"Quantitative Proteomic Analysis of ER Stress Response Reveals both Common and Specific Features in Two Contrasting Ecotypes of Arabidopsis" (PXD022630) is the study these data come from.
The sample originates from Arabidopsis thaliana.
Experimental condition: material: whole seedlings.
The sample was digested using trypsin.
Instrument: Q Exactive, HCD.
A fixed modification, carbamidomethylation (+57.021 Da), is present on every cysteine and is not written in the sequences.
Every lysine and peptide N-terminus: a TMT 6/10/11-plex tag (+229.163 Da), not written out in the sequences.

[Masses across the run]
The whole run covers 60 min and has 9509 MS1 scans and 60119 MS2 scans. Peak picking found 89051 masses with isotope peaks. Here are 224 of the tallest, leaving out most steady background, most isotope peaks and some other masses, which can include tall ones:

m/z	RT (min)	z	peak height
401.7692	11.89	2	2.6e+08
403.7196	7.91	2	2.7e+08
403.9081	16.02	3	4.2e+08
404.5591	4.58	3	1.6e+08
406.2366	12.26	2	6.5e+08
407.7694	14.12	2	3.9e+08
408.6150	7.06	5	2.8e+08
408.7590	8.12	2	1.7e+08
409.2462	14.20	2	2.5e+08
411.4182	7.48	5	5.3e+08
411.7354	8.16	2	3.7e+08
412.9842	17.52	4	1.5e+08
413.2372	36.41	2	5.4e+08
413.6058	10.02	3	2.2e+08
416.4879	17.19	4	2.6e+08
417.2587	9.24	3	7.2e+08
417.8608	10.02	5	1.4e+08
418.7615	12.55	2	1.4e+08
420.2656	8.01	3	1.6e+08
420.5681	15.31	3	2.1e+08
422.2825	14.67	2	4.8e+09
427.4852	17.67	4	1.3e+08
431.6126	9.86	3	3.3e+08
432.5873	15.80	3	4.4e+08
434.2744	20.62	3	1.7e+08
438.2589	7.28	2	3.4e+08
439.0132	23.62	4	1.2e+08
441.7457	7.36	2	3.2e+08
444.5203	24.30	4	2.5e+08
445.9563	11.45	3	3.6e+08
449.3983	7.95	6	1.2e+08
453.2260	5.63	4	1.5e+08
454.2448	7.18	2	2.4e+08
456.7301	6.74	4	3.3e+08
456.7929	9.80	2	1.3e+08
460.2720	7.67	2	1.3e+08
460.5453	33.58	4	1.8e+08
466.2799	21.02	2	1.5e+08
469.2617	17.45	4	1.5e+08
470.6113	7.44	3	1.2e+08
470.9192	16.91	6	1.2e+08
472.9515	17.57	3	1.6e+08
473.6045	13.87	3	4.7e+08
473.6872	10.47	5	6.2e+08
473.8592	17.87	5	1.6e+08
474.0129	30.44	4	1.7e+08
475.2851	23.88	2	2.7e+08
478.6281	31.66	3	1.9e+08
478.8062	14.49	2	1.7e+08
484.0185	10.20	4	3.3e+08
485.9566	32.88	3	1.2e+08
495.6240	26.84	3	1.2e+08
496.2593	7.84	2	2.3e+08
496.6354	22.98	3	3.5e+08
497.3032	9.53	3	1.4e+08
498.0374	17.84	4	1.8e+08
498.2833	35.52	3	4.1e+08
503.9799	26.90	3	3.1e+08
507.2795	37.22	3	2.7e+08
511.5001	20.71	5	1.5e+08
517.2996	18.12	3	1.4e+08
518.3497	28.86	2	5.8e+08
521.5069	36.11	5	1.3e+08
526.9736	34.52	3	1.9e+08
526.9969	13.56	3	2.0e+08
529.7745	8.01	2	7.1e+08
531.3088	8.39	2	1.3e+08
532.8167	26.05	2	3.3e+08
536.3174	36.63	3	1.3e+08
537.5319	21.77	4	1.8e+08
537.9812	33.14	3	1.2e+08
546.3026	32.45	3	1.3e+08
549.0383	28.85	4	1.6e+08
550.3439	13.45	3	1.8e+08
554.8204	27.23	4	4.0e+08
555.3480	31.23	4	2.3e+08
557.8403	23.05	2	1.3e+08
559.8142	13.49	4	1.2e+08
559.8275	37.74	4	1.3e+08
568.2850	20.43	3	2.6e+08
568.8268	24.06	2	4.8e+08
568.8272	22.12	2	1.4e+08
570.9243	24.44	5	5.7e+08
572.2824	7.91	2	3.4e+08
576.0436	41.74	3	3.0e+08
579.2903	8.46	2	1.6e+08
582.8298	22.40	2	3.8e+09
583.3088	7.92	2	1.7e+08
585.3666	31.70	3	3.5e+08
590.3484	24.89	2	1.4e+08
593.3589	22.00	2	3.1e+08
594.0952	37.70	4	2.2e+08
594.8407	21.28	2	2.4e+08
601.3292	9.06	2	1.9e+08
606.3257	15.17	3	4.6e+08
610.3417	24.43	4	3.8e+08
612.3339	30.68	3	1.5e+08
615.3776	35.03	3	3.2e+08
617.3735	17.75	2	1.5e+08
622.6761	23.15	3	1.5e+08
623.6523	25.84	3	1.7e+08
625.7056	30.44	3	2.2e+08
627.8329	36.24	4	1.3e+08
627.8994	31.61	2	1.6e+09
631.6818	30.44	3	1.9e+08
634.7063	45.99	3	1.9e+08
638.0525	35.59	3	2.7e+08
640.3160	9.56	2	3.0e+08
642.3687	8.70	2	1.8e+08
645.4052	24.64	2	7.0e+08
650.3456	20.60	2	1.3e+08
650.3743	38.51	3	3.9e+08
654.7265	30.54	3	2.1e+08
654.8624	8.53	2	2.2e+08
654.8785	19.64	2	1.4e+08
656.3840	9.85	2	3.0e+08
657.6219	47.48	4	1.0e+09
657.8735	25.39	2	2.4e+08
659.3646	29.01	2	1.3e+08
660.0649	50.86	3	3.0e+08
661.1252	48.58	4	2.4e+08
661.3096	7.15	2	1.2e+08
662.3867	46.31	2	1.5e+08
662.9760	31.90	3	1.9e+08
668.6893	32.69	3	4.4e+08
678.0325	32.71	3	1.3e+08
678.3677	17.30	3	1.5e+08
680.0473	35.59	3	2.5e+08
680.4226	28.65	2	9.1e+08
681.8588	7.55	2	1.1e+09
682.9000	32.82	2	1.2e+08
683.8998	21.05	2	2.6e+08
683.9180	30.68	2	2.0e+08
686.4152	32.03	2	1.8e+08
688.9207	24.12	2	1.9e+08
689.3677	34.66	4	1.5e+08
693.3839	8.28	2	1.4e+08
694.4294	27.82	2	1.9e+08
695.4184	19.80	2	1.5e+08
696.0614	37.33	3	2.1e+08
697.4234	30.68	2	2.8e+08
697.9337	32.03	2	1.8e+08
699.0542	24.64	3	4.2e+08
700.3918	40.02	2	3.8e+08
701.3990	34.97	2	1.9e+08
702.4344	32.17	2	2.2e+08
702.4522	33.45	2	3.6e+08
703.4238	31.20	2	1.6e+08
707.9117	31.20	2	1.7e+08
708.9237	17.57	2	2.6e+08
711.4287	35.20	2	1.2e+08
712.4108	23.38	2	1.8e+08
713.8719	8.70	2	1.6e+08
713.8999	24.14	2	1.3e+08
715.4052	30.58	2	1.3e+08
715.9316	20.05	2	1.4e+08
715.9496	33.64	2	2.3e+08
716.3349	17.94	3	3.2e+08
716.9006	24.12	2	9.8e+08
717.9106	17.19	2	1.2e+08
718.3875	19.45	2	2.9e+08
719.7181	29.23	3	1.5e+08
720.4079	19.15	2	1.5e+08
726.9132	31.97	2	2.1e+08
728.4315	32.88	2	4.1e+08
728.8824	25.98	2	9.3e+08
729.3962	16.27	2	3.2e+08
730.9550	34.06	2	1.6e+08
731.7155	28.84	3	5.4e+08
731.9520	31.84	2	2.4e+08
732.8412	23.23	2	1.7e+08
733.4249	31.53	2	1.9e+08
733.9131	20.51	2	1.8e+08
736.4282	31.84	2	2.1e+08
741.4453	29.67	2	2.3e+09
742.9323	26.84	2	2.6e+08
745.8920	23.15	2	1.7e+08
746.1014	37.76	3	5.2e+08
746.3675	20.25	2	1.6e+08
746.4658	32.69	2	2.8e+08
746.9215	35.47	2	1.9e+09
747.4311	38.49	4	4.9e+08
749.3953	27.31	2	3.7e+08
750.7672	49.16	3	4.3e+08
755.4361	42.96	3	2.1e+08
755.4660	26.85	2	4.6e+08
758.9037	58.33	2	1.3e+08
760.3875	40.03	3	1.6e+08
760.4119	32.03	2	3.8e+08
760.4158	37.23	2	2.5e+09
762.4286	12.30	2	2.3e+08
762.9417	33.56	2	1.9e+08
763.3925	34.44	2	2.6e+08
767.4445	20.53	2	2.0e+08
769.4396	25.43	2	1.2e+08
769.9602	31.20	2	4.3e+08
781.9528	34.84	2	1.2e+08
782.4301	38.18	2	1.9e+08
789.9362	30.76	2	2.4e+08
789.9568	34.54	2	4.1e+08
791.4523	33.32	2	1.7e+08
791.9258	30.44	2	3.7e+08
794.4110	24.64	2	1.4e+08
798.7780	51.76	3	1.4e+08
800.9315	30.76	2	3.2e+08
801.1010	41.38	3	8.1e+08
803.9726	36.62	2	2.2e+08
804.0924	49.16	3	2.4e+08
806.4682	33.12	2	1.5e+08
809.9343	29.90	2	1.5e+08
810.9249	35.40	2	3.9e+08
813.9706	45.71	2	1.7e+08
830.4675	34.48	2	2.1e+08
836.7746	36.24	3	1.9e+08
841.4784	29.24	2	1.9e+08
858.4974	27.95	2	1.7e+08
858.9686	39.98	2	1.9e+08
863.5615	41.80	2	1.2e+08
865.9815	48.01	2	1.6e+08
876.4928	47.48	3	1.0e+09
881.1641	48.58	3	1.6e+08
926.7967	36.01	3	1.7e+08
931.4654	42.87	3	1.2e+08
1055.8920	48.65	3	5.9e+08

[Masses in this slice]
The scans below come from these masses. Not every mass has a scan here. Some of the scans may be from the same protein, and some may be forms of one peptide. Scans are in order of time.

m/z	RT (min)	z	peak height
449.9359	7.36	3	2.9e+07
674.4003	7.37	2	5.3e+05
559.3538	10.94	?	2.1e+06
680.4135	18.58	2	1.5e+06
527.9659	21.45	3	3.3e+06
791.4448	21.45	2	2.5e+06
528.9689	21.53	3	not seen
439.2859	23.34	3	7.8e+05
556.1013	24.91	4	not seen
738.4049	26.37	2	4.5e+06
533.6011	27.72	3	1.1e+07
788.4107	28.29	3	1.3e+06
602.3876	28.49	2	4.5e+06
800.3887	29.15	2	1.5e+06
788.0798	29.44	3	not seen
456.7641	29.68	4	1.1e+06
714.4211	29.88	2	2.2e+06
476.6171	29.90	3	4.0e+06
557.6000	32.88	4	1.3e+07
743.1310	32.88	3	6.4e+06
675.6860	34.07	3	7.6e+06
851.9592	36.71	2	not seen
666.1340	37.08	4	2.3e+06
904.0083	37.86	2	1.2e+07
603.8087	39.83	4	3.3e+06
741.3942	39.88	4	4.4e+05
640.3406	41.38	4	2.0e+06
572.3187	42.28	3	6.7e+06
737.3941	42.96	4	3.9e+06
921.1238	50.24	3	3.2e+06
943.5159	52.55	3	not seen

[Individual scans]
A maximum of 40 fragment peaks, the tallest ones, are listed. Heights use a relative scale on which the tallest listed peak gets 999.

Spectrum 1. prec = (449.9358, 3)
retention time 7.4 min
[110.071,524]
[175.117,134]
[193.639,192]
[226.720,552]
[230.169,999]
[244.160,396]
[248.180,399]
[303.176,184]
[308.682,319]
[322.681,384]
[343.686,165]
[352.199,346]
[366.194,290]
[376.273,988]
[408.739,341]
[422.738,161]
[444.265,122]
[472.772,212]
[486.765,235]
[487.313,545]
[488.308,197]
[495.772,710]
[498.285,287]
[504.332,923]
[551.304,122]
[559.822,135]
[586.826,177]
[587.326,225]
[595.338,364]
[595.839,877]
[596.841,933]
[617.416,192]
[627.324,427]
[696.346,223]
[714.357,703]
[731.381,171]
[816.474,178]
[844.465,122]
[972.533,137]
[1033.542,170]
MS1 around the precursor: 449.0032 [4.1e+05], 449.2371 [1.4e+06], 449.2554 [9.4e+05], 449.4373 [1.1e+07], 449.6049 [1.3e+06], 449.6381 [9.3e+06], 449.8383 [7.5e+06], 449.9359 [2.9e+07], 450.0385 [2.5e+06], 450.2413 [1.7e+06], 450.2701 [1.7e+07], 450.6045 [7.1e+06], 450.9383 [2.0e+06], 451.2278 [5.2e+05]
Assignments: b1^2 193.639, tag ion 230.169, y2-17^2 244.160, b3^2 322.681, b4^2 366.194, y1 376.273, y5-17^2 408.739, b5^2 422.738, parent-17^3 444.265, b6^2 486.765, a2 487.313, a2+i 488.308, b2-17 498.285, y2 504.332, y3 617.416, b3-17 627.324, b4-17 714.357, b4 731.381, a5 816.474, b5 844.465, b6 972.533
Leading candidate: REESLQK - firm, 99%
From: Importin subunit alpha-2 (IMPA2, F4JL11)

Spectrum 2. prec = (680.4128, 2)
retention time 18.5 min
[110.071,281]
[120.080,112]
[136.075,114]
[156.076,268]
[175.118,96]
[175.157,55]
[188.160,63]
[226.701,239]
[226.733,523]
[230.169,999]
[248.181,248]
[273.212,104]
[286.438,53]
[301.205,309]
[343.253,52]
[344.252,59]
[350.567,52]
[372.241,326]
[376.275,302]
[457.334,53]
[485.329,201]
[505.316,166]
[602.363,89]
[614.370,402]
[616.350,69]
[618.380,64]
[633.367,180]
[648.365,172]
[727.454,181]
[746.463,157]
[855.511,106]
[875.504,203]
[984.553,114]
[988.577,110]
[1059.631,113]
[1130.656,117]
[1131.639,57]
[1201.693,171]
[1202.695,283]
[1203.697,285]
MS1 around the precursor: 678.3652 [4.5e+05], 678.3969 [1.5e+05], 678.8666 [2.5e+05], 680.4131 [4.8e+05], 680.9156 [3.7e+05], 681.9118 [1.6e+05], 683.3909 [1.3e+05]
Assignments: tag ion 230.169, a1 273.212, b1 301.205, a2 344.252, b2 372.241, y1 376.275, a3 457.334, b3 485.329, y2 505.316, b4 614.370, y3-17 616.350, y3 633.367, b5 727.454, y4 746.463, b6 855.511, y5 875.504, b7 984.553, y6 988.577, y7 1059.631
Leading candidate: AAIEIQEK - firm, 99%
From: Uncharacterized protein (C24_LOCUS115, A0A5S9S4G5)

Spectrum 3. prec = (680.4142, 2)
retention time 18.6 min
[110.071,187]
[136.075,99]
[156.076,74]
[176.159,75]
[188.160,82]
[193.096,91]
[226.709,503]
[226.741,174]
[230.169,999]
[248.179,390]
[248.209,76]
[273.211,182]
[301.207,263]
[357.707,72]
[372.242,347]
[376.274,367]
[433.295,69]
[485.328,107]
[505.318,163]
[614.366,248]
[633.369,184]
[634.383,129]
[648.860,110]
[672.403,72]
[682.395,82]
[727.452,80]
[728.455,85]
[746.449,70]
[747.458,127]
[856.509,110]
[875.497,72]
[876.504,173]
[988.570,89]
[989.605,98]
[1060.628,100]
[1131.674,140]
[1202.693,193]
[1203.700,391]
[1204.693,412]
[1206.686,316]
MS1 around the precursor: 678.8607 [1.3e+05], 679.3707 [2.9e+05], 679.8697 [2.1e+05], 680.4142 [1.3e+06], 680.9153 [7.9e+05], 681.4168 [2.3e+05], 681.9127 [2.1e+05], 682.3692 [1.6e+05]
Same precursor as scan 2 and at about the same time. Recurring here: that scan's b4, b5, y1, y2, y3, y4, y5 and y6.
Assignments: tag ion 230.169, a1 273.211, b1 301.207, b2 372.242, y1 376.274, b3 485.328, y2 505.318, b4 614.366, y3 633.369, y3+i 634.383, b5 727.452, y4-18 728.455, y4 746.449, y5 875.497, y6 988.570
Leading candidate: AAIEIQEK - firm, 99%
From: Uncharacterized protein (C24_LOCUS115, A0A5S9S4G5)

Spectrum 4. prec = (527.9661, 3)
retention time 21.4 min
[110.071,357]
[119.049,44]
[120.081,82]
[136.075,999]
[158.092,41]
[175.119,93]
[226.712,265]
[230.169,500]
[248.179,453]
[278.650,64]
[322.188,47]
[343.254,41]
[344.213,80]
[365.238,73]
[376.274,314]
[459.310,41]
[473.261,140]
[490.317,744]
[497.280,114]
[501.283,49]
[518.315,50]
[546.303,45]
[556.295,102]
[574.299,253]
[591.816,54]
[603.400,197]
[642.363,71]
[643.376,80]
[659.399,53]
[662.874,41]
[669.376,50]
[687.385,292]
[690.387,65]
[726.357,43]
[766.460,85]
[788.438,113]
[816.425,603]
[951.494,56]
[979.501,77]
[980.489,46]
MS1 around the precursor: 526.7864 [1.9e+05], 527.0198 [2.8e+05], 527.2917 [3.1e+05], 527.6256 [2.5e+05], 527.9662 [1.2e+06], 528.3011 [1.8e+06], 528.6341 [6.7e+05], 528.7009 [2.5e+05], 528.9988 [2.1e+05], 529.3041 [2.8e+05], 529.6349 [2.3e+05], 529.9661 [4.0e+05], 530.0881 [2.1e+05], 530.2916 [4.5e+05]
Assignments: Y immonium 136.075, tag ion 230.169, b1 344.213, y1 376.274, b2 473.261, y2 490.317, a3 546.303, b3-18 556.295, b3 574.299, y3 603.400, a4 659.399, b4-18 669.376, b4 687.385, y4 766.460, a5 788.438, b5 816.425, a6 951.494, b6 979.501, b6+i 980.489
Leading candidate: NETLEYINK - firm, 99%
From: Feruloyl CoA ortho-hydroxylase 1 (F6'H1, Q9LHN8)

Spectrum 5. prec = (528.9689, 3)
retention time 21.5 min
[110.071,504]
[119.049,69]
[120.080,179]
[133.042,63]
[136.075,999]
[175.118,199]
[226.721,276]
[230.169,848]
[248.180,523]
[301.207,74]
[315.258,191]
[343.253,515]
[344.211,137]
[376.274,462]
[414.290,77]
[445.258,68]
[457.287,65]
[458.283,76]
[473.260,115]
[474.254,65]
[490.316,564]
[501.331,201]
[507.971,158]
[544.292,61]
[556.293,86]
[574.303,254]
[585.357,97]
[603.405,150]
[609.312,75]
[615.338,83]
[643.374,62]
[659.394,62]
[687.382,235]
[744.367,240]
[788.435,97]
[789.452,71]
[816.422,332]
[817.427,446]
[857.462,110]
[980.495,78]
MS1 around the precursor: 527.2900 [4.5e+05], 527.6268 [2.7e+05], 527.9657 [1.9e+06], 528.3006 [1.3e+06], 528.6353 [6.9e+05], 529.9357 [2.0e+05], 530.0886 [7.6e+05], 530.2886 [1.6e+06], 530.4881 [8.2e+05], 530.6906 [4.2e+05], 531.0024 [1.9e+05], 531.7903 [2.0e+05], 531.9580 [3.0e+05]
Assignments: Y immonium 136.075, tag ion 230.169, b1 344.211, y1 376.274, a2 445.258, b2 473.260, y2 490.316, b3-18 556.293, b3 574.303, y3 603.405, a4 659.394, b4 687.382, a5 788.435, b5 816.422, b5+i 817.427
Leading candidate: NETLEYINK at M+3 - firm, 99%
From: Feruloyl CoA ortho-hydroxylase 1 (F6'H1, Q9LHN8)

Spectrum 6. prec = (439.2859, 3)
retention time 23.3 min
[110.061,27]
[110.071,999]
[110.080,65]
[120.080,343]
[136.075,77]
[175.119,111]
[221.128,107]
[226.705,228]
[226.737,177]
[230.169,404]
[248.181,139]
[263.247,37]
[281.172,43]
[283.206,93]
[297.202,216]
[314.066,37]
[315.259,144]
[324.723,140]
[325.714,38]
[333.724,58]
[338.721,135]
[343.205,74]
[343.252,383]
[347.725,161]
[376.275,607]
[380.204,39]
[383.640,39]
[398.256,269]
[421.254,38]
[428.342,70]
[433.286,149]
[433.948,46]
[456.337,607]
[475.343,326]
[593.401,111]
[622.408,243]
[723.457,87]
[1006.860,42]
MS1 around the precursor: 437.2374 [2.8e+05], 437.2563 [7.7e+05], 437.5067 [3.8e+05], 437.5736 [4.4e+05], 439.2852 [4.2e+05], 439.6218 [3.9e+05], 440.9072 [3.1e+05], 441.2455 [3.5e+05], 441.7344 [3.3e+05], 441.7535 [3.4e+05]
Assignments: H immonium 110.071, F immonium 120.080, tag ion 230.169, b3^2 297.202, a1 315.259, b4-18^2 338.721, b1 343.252, b4^2 347.725, y1 376.275, b5^2 421.254, a2 428.342, parent-18^3 433.286, b2 456.337, y2 475.343, b3 593.401, y3 622.408, y4 723.457
Leading candidate: LIHTFVK - firm, 99%
From: Delta-1-pyrroline-5-carboxylate synthase A (P5CSA, P54887)

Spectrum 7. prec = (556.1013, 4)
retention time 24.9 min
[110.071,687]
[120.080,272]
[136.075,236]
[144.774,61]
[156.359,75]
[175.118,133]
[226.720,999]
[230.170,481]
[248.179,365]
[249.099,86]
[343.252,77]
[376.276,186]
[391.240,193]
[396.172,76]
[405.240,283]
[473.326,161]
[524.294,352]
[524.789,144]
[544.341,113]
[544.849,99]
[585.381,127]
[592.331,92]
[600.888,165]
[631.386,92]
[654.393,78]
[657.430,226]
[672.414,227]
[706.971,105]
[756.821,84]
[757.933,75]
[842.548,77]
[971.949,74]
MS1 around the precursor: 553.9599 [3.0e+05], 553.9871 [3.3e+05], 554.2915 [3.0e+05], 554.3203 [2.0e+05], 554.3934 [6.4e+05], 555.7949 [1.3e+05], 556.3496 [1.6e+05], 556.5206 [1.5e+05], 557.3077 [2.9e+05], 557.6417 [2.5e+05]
Assignments: H immonium 110.071, tag ion 230.170, b1 343.252, y1 376.276, b5^2 405.240, y2 473.326, y5^2 544.341, y5^2+i 544.849, b3 585.381, y6^2 600.888, b4-18 654.393, y7^2 657.430, b4 672.414, y8^2 706.971
Leading candidate: LLESHVLIQEKPK - firm, 99%
From: Zinc finger CCCH domain-containing protein 44 (At3g51120, Q9SD34)

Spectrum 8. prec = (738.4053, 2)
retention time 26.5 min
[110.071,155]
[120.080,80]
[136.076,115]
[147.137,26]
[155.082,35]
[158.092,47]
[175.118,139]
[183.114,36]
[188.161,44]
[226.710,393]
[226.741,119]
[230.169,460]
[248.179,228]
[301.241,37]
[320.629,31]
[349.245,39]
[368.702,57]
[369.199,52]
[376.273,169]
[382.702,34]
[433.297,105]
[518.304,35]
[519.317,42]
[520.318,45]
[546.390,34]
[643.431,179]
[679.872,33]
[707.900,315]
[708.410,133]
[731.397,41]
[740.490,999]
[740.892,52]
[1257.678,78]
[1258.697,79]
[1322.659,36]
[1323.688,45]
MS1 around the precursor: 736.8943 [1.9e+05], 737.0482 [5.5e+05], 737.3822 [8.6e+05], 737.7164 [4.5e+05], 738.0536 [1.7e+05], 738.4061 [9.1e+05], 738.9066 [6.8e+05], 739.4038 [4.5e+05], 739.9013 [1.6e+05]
Assignments: no ion series assigned
Leading candidate: no confident match

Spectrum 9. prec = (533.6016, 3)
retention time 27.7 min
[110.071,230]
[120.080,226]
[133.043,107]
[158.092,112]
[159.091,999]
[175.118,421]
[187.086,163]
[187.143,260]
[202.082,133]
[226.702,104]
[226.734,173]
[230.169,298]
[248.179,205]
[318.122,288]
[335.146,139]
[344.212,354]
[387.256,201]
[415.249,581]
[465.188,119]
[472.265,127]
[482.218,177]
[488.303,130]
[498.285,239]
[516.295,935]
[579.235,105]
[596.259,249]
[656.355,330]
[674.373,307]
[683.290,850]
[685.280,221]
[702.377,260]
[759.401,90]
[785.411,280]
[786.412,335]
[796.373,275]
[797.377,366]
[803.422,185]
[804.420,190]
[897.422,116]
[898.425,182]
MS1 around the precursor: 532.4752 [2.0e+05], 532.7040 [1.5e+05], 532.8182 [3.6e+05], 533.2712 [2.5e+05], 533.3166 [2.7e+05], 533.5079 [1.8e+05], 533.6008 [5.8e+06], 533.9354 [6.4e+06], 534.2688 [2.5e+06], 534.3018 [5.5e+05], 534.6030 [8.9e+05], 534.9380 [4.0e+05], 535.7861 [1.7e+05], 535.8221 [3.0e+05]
Assignments: F immonium 120.080, C(cam) immonium 133.043, y1-17 158.092, W immonium 159.091, y1 175.118, internal-SN 202.082, tag ion 230.169, y2-17 318.122, y2 335.146, b1 344.212, a2 387.256, b2 415.249, y3-17 465.188, y3 482.218, a3 488.303, b3-18 498.285, b3 516.295, y4-17 579.235, y4 596.259, a4 674.373, y5 683.290, b4 702.377, b5-18 785.411, y6 796.373, b5 803.422, b5+i 804.420, y7 897.422
Leading candidate: NATWTLSNFCR - firm, 99%
From: Importin subunit alpha-2 (IMPA2, F4JL11) (or a close relative)

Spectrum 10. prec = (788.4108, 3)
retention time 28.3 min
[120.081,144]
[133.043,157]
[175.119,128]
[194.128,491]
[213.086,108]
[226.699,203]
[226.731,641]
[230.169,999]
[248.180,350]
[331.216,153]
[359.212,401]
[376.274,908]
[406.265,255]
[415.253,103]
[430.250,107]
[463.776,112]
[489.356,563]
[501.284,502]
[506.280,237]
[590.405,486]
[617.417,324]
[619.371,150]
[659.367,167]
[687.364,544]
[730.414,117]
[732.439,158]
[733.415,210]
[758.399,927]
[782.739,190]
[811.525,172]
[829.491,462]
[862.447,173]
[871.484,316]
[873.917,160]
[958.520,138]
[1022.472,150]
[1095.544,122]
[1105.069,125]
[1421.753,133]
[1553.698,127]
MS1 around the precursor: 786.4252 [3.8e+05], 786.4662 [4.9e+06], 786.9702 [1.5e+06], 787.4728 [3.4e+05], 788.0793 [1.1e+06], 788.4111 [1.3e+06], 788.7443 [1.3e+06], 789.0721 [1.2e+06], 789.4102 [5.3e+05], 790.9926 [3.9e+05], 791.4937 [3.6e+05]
Assignments: internal-PD 213.086, tag ion 230.169, a1 331.216, b1 359.212, y1 376.274, y5^2 415.253, b2 430.250, y2 489.356, b3 501.284, y3 617.417, a4 659.367, b4 687.364, a5 730.414, y4 732.439, b5 758.399, y5 829.491, b6 871.484, b7 958.520
Leading candidate: EAAWAISN(+0.98)ATSGGSPDQIK at M+1 - good, 85%
From: Importin subunit alpha-2 (IMPA2, F4JL11)

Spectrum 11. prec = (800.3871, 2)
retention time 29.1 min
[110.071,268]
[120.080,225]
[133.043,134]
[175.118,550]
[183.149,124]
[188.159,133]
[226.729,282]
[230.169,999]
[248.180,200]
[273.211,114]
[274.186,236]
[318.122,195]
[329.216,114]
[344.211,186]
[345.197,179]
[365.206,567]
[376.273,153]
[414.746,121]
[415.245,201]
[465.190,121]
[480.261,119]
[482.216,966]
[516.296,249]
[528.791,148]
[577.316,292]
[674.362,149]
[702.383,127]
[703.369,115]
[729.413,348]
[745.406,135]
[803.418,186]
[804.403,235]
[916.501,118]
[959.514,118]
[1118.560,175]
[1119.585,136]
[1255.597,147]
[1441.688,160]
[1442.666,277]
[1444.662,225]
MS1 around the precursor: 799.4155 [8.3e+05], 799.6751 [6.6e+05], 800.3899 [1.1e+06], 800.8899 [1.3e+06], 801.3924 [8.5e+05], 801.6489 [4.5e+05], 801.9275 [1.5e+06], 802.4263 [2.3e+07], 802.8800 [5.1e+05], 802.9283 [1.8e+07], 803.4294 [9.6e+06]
Relative to scan 9, the neutral mass is about 0.98 Da heavier. Recurring here: scan 9's b1, b2, b3, b4, b5, y1 and y3.
Assignments: F immonium 120.080, C(cam) immonium 133.043, y1 175.118, tag ion 230.169, y2-17 318.122, b1 344.211, b2 415.245, y3-17 465.190, y3 482.216, b3 516.296, b4 702.383, b5 803.418, b6 916.501, b8 1118.560
Leading candidate: NATWTLSN(+0.98)FCR - firm, 99%
From: Importin subunit alpha-2 (IMPA2, F4JL11) (or a close relative)

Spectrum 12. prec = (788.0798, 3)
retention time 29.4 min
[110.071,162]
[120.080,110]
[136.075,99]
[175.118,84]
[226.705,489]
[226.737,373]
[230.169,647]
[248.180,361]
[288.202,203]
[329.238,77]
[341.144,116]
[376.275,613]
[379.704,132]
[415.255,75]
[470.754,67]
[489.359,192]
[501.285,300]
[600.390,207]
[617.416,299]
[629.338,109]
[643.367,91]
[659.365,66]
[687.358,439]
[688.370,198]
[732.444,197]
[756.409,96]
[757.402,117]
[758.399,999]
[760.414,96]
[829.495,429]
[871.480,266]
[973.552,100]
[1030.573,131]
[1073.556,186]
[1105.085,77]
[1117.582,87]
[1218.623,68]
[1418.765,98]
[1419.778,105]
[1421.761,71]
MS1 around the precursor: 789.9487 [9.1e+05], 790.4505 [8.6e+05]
Assignments: tag ion 230.169, internal-PDQ 341.144, y1 376.275, y5^2 415.255, y2 489.359, b3 501.285, y3-17 600.390, y3 617.416, a4 659.365, b4 687.358, b4+i 688.370, y4 732.444, b5 758.399, y5 829.495, b6 871.480, y7 973.552, y8 1030.573, b8 1073.556, y9 1117.582, y10 1218.623
Leading candidate: EAAWAISN(+0.98)ATSGGSPDQIK - good, 85%
From: Importin subunit alpha-2 (IMPA2, F4JL11)

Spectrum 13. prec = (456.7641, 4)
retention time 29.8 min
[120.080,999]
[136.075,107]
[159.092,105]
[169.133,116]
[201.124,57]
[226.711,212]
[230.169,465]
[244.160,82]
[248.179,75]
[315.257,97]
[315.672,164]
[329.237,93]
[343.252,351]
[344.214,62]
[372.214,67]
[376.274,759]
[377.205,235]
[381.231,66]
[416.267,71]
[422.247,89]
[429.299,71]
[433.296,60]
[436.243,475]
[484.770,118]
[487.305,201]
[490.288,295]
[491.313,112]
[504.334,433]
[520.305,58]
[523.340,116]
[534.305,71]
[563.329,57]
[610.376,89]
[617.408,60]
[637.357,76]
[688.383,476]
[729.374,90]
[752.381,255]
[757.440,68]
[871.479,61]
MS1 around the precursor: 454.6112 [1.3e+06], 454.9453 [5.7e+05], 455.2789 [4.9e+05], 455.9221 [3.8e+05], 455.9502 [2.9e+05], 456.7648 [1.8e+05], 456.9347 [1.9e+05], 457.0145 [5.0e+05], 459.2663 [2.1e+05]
Assignments: F immonium 120.080, tag ion 230.169, b3^2 315.672, b4^2 372.214, y1 376.274, b5^2 436.243, b6^2 484.770, y2 523.340, b7^2 534.305, y3 610.376, y4 757.440, b5 871.479
Leading candidate: REDLQPVFSFK - firm, 99%
From: Threonine dehydratase biosynthetic, chloroplastic (OMR1, Q9ZSS6)

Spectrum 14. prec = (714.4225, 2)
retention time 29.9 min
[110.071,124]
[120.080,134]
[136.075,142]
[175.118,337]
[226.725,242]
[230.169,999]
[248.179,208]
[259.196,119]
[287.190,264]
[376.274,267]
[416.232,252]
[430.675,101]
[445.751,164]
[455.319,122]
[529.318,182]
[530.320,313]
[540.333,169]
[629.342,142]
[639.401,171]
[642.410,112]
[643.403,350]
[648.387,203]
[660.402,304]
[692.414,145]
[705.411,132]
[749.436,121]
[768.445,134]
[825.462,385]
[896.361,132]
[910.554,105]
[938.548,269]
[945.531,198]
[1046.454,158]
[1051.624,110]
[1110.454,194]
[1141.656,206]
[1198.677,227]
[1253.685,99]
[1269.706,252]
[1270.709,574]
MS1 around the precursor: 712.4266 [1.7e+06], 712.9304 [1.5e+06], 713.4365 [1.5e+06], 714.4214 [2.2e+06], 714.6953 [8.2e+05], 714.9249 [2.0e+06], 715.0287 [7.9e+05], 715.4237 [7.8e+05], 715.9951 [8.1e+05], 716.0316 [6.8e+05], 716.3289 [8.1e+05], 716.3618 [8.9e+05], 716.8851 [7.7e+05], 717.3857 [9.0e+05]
Assignments: y1 175.118, tag ion 230.169, a1 259.196, b1 287.190, a3 455.319, b4 540.333, b5 639.401, y6 660.402, parent-18^2 705.411, b6 768.445, b7 825.462, a8 910.554, b8 938.548, y9 945.531, b9 1051.624, y11 1141.656
Leading candidate: GPVGVEGLLTTR - firm, 99%
From: Delta-1-pyrroline-5-carboxylate synthase A (P5CSA, P54887) (or a close relative)

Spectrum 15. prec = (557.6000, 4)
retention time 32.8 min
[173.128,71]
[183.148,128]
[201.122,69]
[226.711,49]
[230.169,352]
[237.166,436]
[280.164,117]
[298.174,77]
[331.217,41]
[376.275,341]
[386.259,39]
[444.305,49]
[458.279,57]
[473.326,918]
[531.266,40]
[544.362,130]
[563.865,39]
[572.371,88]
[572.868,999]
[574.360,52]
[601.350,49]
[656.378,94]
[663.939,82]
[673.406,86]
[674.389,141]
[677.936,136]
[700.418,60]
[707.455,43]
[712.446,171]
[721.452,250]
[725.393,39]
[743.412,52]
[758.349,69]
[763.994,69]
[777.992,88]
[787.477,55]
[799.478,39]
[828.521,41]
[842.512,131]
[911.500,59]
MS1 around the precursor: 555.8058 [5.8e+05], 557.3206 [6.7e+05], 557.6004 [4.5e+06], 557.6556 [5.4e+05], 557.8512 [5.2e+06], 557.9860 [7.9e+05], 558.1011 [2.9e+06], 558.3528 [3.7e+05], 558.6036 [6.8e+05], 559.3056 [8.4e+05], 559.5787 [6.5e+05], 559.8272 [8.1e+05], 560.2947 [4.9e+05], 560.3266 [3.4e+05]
Assignments: internal-IS-28 173.128, internal-IS 201.122, tag ion 230.169, y2^2 237.166, internal-PIS-18 280.164, internal-PIS 298.174, b1 331.217, y1 376.275, y2 473.326, y3 544.362, b6-18^2 563.865, b6^2 572.868, b4-18 656.378, y4 673.406, b4 674.389, b8^2 677.936, b9-18^2 712.446, b9^2 721.452, b10^2 777.992, b5 787.477, b11^2 842.512
Leading candidate: TLETIKPISLEAPK - firm, 99%
From: ubiquitinyl hydrolase 1 (AT9943_LOCUS350, A0A7G2DRW9)

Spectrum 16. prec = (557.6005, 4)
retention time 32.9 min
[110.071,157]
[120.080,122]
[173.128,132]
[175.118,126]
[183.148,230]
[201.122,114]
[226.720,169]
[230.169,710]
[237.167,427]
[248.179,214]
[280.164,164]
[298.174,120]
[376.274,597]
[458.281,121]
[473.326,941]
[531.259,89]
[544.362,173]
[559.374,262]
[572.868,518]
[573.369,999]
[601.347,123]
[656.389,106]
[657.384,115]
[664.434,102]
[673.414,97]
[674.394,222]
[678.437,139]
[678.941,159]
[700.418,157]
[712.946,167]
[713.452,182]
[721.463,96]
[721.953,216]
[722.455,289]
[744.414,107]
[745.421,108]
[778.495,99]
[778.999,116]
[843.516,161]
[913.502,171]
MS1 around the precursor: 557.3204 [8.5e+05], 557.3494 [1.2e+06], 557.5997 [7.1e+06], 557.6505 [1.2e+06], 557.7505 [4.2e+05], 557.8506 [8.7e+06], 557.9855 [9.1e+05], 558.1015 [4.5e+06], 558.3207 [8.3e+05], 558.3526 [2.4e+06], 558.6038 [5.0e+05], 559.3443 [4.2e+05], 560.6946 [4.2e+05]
Same precursor as scan 15 and at about the same time. Shared peaks include that scan's b4, b6^2, y1, y2, y2^2 and y3.
Assignments: tag ion 230.169, y2^2 237.167, internal-PIS-18 280.164, internal-PIS 298.174, y1 376.274, y2 473.326, y3 544.362, b6^2 572.868, b4 674.394, b9-17^2 712.946, b9-17^2+i 713.452
Leading candidate: TLETIKPISLEAPK - firm, 99%
From: ubiquitinyl hydrolase 1 (AT9943_LOCUS350, A0A7G2DRW9)

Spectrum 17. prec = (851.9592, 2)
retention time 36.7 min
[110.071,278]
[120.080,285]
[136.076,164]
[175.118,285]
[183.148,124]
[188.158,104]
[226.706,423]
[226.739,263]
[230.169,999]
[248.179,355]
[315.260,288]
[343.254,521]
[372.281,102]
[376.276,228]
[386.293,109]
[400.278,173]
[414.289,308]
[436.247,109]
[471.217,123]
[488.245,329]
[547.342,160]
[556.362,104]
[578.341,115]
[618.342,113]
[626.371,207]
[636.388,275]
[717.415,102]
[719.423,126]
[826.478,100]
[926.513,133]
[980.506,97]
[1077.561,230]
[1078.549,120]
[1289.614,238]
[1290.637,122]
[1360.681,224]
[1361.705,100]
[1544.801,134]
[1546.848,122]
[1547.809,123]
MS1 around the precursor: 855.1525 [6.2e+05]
Assignments: F immonium 120.080, y1 175.118, tag ion 230.169, a1 315.260, b1 343.254, a2 386.293, b2 414.289, y4-17 471.217, y4 488.245, b4 626.371, b6 826.478, y9 1077.561, y9+i 1078.549, y11 1289.614, y11+i 1290.637, y12 1360.681, y12+i 1361.705
Leading candidate: LAPDISFIEPSER - firm, 99%
From: Gamma-tubulin complex component 4 (GCP4, Q9M350)

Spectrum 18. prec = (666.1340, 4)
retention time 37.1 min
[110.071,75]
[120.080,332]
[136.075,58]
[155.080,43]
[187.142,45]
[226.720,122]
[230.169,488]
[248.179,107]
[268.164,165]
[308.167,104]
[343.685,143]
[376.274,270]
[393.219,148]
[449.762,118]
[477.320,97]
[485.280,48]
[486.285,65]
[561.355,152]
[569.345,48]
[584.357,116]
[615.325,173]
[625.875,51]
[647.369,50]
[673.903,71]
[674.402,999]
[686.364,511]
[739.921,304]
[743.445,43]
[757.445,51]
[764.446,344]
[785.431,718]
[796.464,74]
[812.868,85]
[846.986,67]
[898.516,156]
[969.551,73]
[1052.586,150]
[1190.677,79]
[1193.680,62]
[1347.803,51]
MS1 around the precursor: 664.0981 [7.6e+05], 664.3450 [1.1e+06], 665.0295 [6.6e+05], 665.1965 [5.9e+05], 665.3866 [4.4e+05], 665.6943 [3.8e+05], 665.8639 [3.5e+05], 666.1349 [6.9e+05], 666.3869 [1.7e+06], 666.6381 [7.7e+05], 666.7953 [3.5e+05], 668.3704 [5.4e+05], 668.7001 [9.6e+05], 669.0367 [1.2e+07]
Assignments: F immonium 120.080, internal-PG 155.080, tag ion 230.169, y1 376.274, b2 486.285, y6^2 561.355, internal-PEK 584.357, b3 615.325, y7^2 625.875, y8^2 674.402, b4 686.364, y9^2 739.921, a5 757.445, y5 764.446, b5 785.431, y10^2 796.464, y11^2 846.986, b6 898.516, b7 969.551, b8-18 1052.586, y8 1347.803
Leading candidate: QQEAVLATLMPEKPGSFK - firm, 99%
From: Threonine dehydratase biosynthetic, chloroplastic (OMR1, Q9ZSS6)

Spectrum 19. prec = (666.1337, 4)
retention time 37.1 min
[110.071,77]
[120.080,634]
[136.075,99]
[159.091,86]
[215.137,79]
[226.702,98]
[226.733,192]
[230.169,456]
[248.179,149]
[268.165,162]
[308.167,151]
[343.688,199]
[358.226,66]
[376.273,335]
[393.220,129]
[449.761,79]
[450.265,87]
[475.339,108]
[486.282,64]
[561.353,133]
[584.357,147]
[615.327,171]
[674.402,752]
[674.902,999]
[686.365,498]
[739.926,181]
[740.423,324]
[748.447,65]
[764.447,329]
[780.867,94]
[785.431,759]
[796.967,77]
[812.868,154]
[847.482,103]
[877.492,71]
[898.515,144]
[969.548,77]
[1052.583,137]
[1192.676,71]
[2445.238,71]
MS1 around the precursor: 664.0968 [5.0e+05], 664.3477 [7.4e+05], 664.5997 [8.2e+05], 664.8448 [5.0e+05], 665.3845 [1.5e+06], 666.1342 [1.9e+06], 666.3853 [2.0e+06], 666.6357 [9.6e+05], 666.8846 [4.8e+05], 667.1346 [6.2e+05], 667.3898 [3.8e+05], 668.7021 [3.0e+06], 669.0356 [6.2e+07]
Same precursor as scan 18 and at about the same time. Shared peaks include that scan's b5, b6, b7, y1, y5, y6^2, y8^2 and y9^2.
Assignments: F immonium 120.080, internal-TL 215.137, tag ion 230.169, b1 358.226, y1 376.273, b2 486.282, y6^2 561.353, internal-PEK 584.357, b3 615.327, y8^2 674.402, y8^2+i 674.902, b4 686.365, y9^2 739.926, y9^2+i 740.423, y5 764.447, b5 785.431, b6 898.515, b7 969.548, b8-18 1052.583
Leading candidate: QQEAVLATLMPEKPGSFK - firm, 99%
From: Threonine dehydratase biosynthetic, chloroplastic (OMR1, Q9ZSS6)

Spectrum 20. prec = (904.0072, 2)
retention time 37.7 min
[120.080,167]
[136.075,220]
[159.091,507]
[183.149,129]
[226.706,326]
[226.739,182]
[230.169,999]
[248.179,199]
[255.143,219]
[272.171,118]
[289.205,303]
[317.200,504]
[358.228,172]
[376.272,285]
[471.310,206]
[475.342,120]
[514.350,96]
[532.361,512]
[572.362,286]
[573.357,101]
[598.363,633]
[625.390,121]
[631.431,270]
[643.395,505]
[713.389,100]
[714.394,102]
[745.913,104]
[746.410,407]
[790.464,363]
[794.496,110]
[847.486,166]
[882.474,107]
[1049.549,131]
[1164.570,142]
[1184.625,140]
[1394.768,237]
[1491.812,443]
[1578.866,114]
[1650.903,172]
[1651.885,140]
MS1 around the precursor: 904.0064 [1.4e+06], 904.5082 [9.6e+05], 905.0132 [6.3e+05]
Assignments: tag ion 230.169, y2-17 255.143, y2 272.171, a1 289.205, b1 317.200, y6 598.363, y7 713.389, y14^2 745.913, b6 882.474
Leading candidate: SPPIEEVIDAGVVPR - good, 90%
From: Importin subunit alpha-2 (IMPA2, F4JL11)

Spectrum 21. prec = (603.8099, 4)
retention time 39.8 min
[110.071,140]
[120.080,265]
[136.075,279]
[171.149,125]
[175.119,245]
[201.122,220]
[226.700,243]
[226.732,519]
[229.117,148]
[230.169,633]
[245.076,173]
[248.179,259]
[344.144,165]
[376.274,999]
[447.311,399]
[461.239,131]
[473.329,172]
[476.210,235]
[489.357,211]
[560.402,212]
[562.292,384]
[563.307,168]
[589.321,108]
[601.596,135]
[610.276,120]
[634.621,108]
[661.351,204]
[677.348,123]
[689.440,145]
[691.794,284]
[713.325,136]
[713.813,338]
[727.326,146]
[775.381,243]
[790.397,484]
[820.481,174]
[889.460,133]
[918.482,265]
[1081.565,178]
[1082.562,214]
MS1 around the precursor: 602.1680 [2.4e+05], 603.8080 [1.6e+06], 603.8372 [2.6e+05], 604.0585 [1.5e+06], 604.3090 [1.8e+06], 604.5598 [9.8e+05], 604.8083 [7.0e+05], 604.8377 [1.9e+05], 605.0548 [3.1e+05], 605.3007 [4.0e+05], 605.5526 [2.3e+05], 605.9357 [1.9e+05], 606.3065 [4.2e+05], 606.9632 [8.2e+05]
Assignments: H immonium 110.071, Y immonium 136.075, y1 175.119, tag ion 230.169, internal-VED 344.144, b2 461.239, b3 562.292, b4 661.351, y5 677.348, b5 790.397, b6 889.460, y8 918.482, y9 1081.565, y9+i 1082.562
Leading candidate: ACTVEVVEDVYGAIDHIHR - firm, 99%
From: Delta-1-pyrroline-5-carboxylate synthase A (P5CSA, P54887)

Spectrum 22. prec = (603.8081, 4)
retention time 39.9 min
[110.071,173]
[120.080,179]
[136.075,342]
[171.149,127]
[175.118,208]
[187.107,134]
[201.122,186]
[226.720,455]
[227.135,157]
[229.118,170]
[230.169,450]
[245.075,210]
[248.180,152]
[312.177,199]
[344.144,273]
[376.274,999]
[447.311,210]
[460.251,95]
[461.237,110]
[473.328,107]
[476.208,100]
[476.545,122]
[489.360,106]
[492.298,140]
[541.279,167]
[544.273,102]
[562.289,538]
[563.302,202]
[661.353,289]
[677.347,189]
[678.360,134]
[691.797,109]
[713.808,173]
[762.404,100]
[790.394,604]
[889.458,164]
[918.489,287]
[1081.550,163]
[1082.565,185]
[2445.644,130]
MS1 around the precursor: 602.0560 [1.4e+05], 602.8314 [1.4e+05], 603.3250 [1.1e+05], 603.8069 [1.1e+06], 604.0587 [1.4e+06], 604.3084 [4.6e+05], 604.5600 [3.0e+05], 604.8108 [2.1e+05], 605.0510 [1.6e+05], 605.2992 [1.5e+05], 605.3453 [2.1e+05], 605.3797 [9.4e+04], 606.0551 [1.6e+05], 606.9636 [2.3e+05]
The same precursor as scan 21 and at about the same time. Recurring here: scan 21's b3, b4, b5, b6, y1, y5, y8 and y9.
Assignments: H immonium 110.071, Y immonium 136.075, y1 175.118, internal-TV 201.122, internal-VE 229.118, tag ion 230.169, internal-ED 245.075, y2 312.177, internal-VED 344.144, b2 461.237, y9^2 541.279, b3-18 544.273, b3 562.289, b4 661.353, y5 677.347, y5+i 678.360, a5 762.404, b5 790.394, b6 889.458, y8 918.489, y9 1081.550, y9+i 1082.565
Leading candidate: ACTVEVVEDVYGAIDHIHR - firm, 99%
From: Delta-1-pyrroline-5-carboxylate synthase A (P5CSA, P54887)

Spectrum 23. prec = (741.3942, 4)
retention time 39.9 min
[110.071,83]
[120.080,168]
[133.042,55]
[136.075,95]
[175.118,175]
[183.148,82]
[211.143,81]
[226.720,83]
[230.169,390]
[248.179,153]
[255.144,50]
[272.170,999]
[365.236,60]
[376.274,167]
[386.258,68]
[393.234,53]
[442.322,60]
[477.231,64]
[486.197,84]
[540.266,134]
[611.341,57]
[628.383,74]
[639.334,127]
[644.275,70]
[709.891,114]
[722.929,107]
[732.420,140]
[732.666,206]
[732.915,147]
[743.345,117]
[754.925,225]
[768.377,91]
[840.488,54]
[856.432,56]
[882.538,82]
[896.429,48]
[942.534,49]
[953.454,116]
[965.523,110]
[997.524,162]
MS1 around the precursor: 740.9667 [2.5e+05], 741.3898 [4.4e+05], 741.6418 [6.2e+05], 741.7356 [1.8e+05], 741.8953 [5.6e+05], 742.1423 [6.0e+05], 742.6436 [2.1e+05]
Assignments: C(cam) immonium 133.042, Y immonium 136.075, y1 175.118, internal-PL-28 183.148, internal-PL 211.143, tag ion 230.169, y2-17 255.144, y2 272.170, a1 365.236, b1 393.234, internal-PLCD 486.197, b2 540.266, a3 611.341, b3 639.334, y5 644.275, y6 743.345, b9^2 754.925, b4 768.377, y7 856.432, b5 896.429, b6 953.454, b13^2 997.524
Leading candidate: YM(+15.99)VEQGVVKPLCDLLVCPDPR - firm, 99%
From: Importin subunit alpha-2 (IMPA2, F4JL11)

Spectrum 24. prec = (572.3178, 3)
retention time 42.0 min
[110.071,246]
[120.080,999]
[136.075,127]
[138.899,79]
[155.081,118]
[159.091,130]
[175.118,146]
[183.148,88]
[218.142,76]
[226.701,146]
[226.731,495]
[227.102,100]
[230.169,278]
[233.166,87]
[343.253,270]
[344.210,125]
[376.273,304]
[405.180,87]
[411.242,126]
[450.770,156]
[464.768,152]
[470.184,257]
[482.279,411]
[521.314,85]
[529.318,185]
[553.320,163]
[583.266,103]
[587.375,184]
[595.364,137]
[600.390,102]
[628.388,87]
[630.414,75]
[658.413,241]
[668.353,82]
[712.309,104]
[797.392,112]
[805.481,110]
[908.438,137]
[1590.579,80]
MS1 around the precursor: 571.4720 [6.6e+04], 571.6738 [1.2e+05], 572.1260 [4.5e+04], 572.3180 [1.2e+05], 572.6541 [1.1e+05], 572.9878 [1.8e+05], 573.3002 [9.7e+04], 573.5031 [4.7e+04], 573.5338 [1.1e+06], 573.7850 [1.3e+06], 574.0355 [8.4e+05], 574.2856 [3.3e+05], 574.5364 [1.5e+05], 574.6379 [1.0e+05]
Assignments: H immonium 110.071, F immonium 120.080, y1 175.118, tag ion 230.169, b1 343.253, y4 553.320, b3 587.375, a4 630.414, b4 658.413, y5 668.353, y6 797.392, b5 805.481
Leading candidate: IPFAFLEDIHQR - firm, 99%
From: Vesicle-associated membrane protein 711 (VAMP711, O49377)

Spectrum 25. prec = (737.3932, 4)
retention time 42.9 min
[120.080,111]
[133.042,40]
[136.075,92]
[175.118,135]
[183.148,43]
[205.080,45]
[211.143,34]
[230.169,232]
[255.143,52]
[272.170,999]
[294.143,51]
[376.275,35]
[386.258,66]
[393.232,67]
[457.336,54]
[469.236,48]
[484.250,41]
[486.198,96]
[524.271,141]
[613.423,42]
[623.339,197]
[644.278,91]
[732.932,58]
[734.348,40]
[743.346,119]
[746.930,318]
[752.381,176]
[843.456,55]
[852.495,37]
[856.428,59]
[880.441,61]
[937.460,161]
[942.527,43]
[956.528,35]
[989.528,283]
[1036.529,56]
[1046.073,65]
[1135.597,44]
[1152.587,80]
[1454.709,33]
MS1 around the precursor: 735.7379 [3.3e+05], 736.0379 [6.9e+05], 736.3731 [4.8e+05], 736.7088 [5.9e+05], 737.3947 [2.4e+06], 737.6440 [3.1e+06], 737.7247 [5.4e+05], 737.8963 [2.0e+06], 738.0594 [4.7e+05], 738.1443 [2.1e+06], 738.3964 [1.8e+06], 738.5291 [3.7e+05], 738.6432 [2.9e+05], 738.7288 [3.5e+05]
Against scan 23, the neutral mass is about 16.00 Da lighter. The peaks in common include that scan's b1, y1, y2, y5, y6 and y7. Shifted by that mass: scan 23's b2 to 524.271, b3 to 623.339, b4 to 752.381, b5 to 880.441, b6 to 937.460.
Assignments: C(cam) immonium 133.042, Y immonium 136.075, y1 175.118, internal-PL-28 183.148, internal-PL 211.143, tag ion 230.169, y2-17 255.143, y2 272.170, b1 393.232, internal-VK 457.336, y4 484.250, internal-PLCD 486.198, b2 524.271, internal-GVVK 613.423, b3 623.339, y5 644.278, y6 743.346, b9^2 746.930, b4 752.381, y7 856.428, b5 880.441, b6 937.460, b13^2 989.528, b7 1036.529, b14^2 1046.073, b8 1135.597, y12 1454.709
Leading candidate: YMVEQGVVKPLCDLLVCPDPR - firm, 99%
From: Importin subunit alpha-2 (IMPA2, F4JL11)

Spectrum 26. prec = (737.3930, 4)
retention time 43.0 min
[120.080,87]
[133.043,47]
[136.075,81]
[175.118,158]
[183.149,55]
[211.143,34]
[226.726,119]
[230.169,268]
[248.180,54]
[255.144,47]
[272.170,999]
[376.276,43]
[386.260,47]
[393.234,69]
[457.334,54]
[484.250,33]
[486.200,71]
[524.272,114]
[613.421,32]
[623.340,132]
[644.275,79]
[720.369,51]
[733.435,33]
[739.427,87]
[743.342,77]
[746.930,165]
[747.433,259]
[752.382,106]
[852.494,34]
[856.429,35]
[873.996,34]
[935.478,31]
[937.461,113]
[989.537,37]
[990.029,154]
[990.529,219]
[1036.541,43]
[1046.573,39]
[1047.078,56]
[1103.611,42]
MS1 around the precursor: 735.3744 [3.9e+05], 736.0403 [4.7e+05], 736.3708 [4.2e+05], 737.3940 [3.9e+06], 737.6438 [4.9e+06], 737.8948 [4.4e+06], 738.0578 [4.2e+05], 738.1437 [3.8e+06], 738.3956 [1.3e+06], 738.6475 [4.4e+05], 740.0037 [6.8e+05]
Same precursor as scan 25 and at about the same time. Shared peaks include that scan's b6, b9^2, y1, y2, y4, y5, y6 and y7.
Assignments: C(cam) immonium 133.043, Y immonium 136.075, y1 175.118, internal-PL-28 183.149, internal-PL 211.143, tag ion 230.169, y2-17 255.144, y2 272.170, b1 393.234, internal-VK 457.334, y4 484.250, internal-PLCD 486.200, b2 524.272, internal-GVVK 613.421, b3 623.340, y5 644.275, y6 743.342, b9^2 746.930, b9^2+i 747.433, b4 752.382, y7 856.429, b6 937.461
Leading candidate: YMVEQGVVKPLCDLLVCPDPR - firm, 99%
From: Importin subunit alpha-2 (IMPA2, F4JL11)

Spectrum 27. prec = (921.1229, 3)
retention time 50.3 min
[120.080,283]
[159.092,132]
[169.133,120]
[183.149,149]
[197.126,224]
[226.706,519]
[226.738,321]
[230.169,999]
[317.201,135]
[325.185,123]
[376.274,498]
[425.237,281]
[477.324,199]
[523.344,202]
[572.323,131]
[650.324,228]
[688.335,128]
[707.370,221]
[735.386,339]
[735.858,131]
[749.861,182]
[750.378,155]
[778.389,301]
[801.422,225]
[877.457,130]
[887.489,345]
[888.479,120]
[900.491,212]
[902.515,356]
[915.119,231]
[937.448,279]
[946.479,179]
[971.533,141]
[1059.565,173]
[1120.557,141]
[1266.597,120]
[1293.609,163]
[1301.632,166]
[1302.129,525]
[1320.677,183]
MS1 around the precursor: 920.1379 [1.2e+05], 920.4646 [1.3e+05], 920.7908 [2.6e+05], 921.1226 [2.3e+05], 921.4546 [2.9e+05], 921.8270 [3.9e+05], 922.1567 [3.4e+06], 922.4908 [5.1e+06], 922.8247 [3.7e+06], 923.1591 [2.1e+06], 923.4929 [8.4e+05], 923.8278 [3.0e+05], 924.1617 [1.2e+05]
Assignments: no ion series assigned
Leading candidate: unassigned

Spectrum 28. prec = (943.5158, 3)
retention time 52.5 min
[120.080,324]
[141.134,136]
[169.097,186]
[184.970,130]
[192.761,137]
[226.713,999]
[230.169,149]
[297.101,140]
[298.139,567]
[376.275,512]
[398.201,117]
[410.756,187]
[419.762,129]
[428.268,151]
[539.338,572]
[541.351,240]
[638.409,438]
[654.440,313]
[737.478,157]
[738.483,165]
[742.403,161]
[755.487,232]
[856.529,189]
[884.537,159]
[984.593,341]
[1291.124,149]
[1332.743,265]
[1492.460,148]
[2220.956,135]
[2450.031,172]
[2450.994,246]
Assignments: F immonium 120.080, internal-PA 169.097, tag ion 230.169, internal-PAE 298.139, y1 376.275, b2 428.268, y2 539.338, b3 541.351, y3 638.409, b4 654.440, y4 737.478, b5 755.487, b6 856.529, y5 884.537, b7 984.593, b10 1332.743
Leading candidate: PTLLTTQFSNPAEVTDFVVYK - firm, 99%
From: Feruloyl CoA ortho-hydroxylase 1 (F6'H1, Q9LHN8)

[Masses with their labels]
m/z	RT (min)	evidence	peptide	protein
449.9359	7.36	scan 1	REESLQK	IMPA2
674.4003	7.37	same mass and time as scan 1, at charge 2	REESLQK	IMPA2
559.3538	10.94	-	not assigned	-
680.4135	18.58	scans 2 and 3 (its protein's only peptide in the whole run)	AAIEIQEK	Uncharacterized protein (A0A5S9S4G5) (rests on one peptide)
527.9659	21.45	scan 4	NETLEYINK	F6'H1
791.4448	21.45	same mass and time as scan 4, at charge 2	NETLEYINK	F6'H1
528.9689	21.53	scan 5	NETLEYINK at M+3	F6'H1
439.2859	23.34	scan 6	LIHTFVK	P5CSA
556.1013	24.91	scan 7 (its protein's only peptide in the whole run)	LLESHVLIQEKPK	At3g51120 (rests on one peptide)
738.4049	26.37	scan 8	not assigned	-
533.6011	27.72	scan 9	NATWTLSNFCR	IMPA2 (or a close relative)
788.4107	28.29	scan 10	EAAWAISN(+0.98)ATSGGSPDQIK at M+1	IMPA2
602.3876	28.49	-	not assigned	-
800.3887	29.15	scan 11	NATWTLSN(+0.98)FCR	IMPA2 (or a close relative)
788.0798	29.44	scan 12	EAAWAISN(+0.98)ATSGGSPDQIK	IMPA2
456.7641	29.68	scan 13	REDLQPVFSFK	OMR1
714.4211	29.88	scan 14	GPVGVEGLLTTR	P5CSA (or a close relative)
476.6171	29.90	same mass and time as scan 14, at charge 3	GPVGVEGLLTTR	P5CSA (or a close relative)
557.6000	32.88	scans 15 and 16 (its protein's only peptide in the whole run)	TLETIKPISLEAPK	ubiquitinyl hydrolase 1 (A0A7G2DRW9) (rests on one peptide)
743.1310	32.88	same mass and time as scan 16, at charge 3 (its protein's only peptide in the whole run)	TLETIKPISLEAPK	ubiquitinyl hydrolase 1 (A0A7G2DRW9) (rests on one peptide)
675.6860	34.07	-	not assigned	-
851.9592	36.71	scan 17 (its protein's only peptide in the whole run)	LAPDISFIEPSER	GCP4 (rests on one peptide)
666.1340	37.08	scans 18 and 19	QQEAVLATLMPEKPGSFK	OMR1
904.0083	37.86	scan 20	SPPIEEVIDAGVVPR	IMPA2
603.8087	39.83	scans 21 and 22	ACTVEVVEDVYGAIDHIHR	P5CSA
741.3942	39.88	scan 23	YM(+15.99)VEQGVVKPLCDLLVCPDPR	IMPA2
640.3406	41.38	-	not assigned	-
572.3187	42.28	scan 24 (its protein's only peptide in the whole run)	IPFAFLEDIHQR	VAMP711 (rests on one peptide)
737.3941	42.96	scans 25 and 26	YMVEQGVVKPLCDLLVCPDPR	IMPA2
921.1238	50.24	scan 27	not assigned	-
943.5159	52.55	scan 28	PTLLTTQFSNPAEVTDFVVYK	F6'H1

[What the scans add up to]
- Scans 1, 9, 10, 11, 12, 20, 23, 25 and 26: 5 peptides of Importin subunit alpha-2 (IMPA2, F4JL11). These scans cover residues 41-47, 110-124, 225-235 and 393-432 of its 535 residues. 1 of the peptides could also come from a close relative.
- Scans 4, 5 and 28: 2 peptides of Feruloyl CoA ortho-hydroxylase 1 (F6'H1, Q9LHN8). These scans cover residues 3-23 and 172-180 of its 361 residues.
- Scans 6, 14, 21 and 22: 3 peptides of Delta-1-pyrroline-5-carboxylate synthase A (P5CSA, P54887). These scans cover residues 213-219, 601-619 and 679-690 of its 717 residues. 1 of the peptides could also come from a close relative.
- Scans 13, 18 and 19: 2 peptides of Threonine dehydratase biosynthetic, chloroplastic (OMR1, Q9ZSS6). These scans cover residues 131-141 and 416-433 of its 592 residues.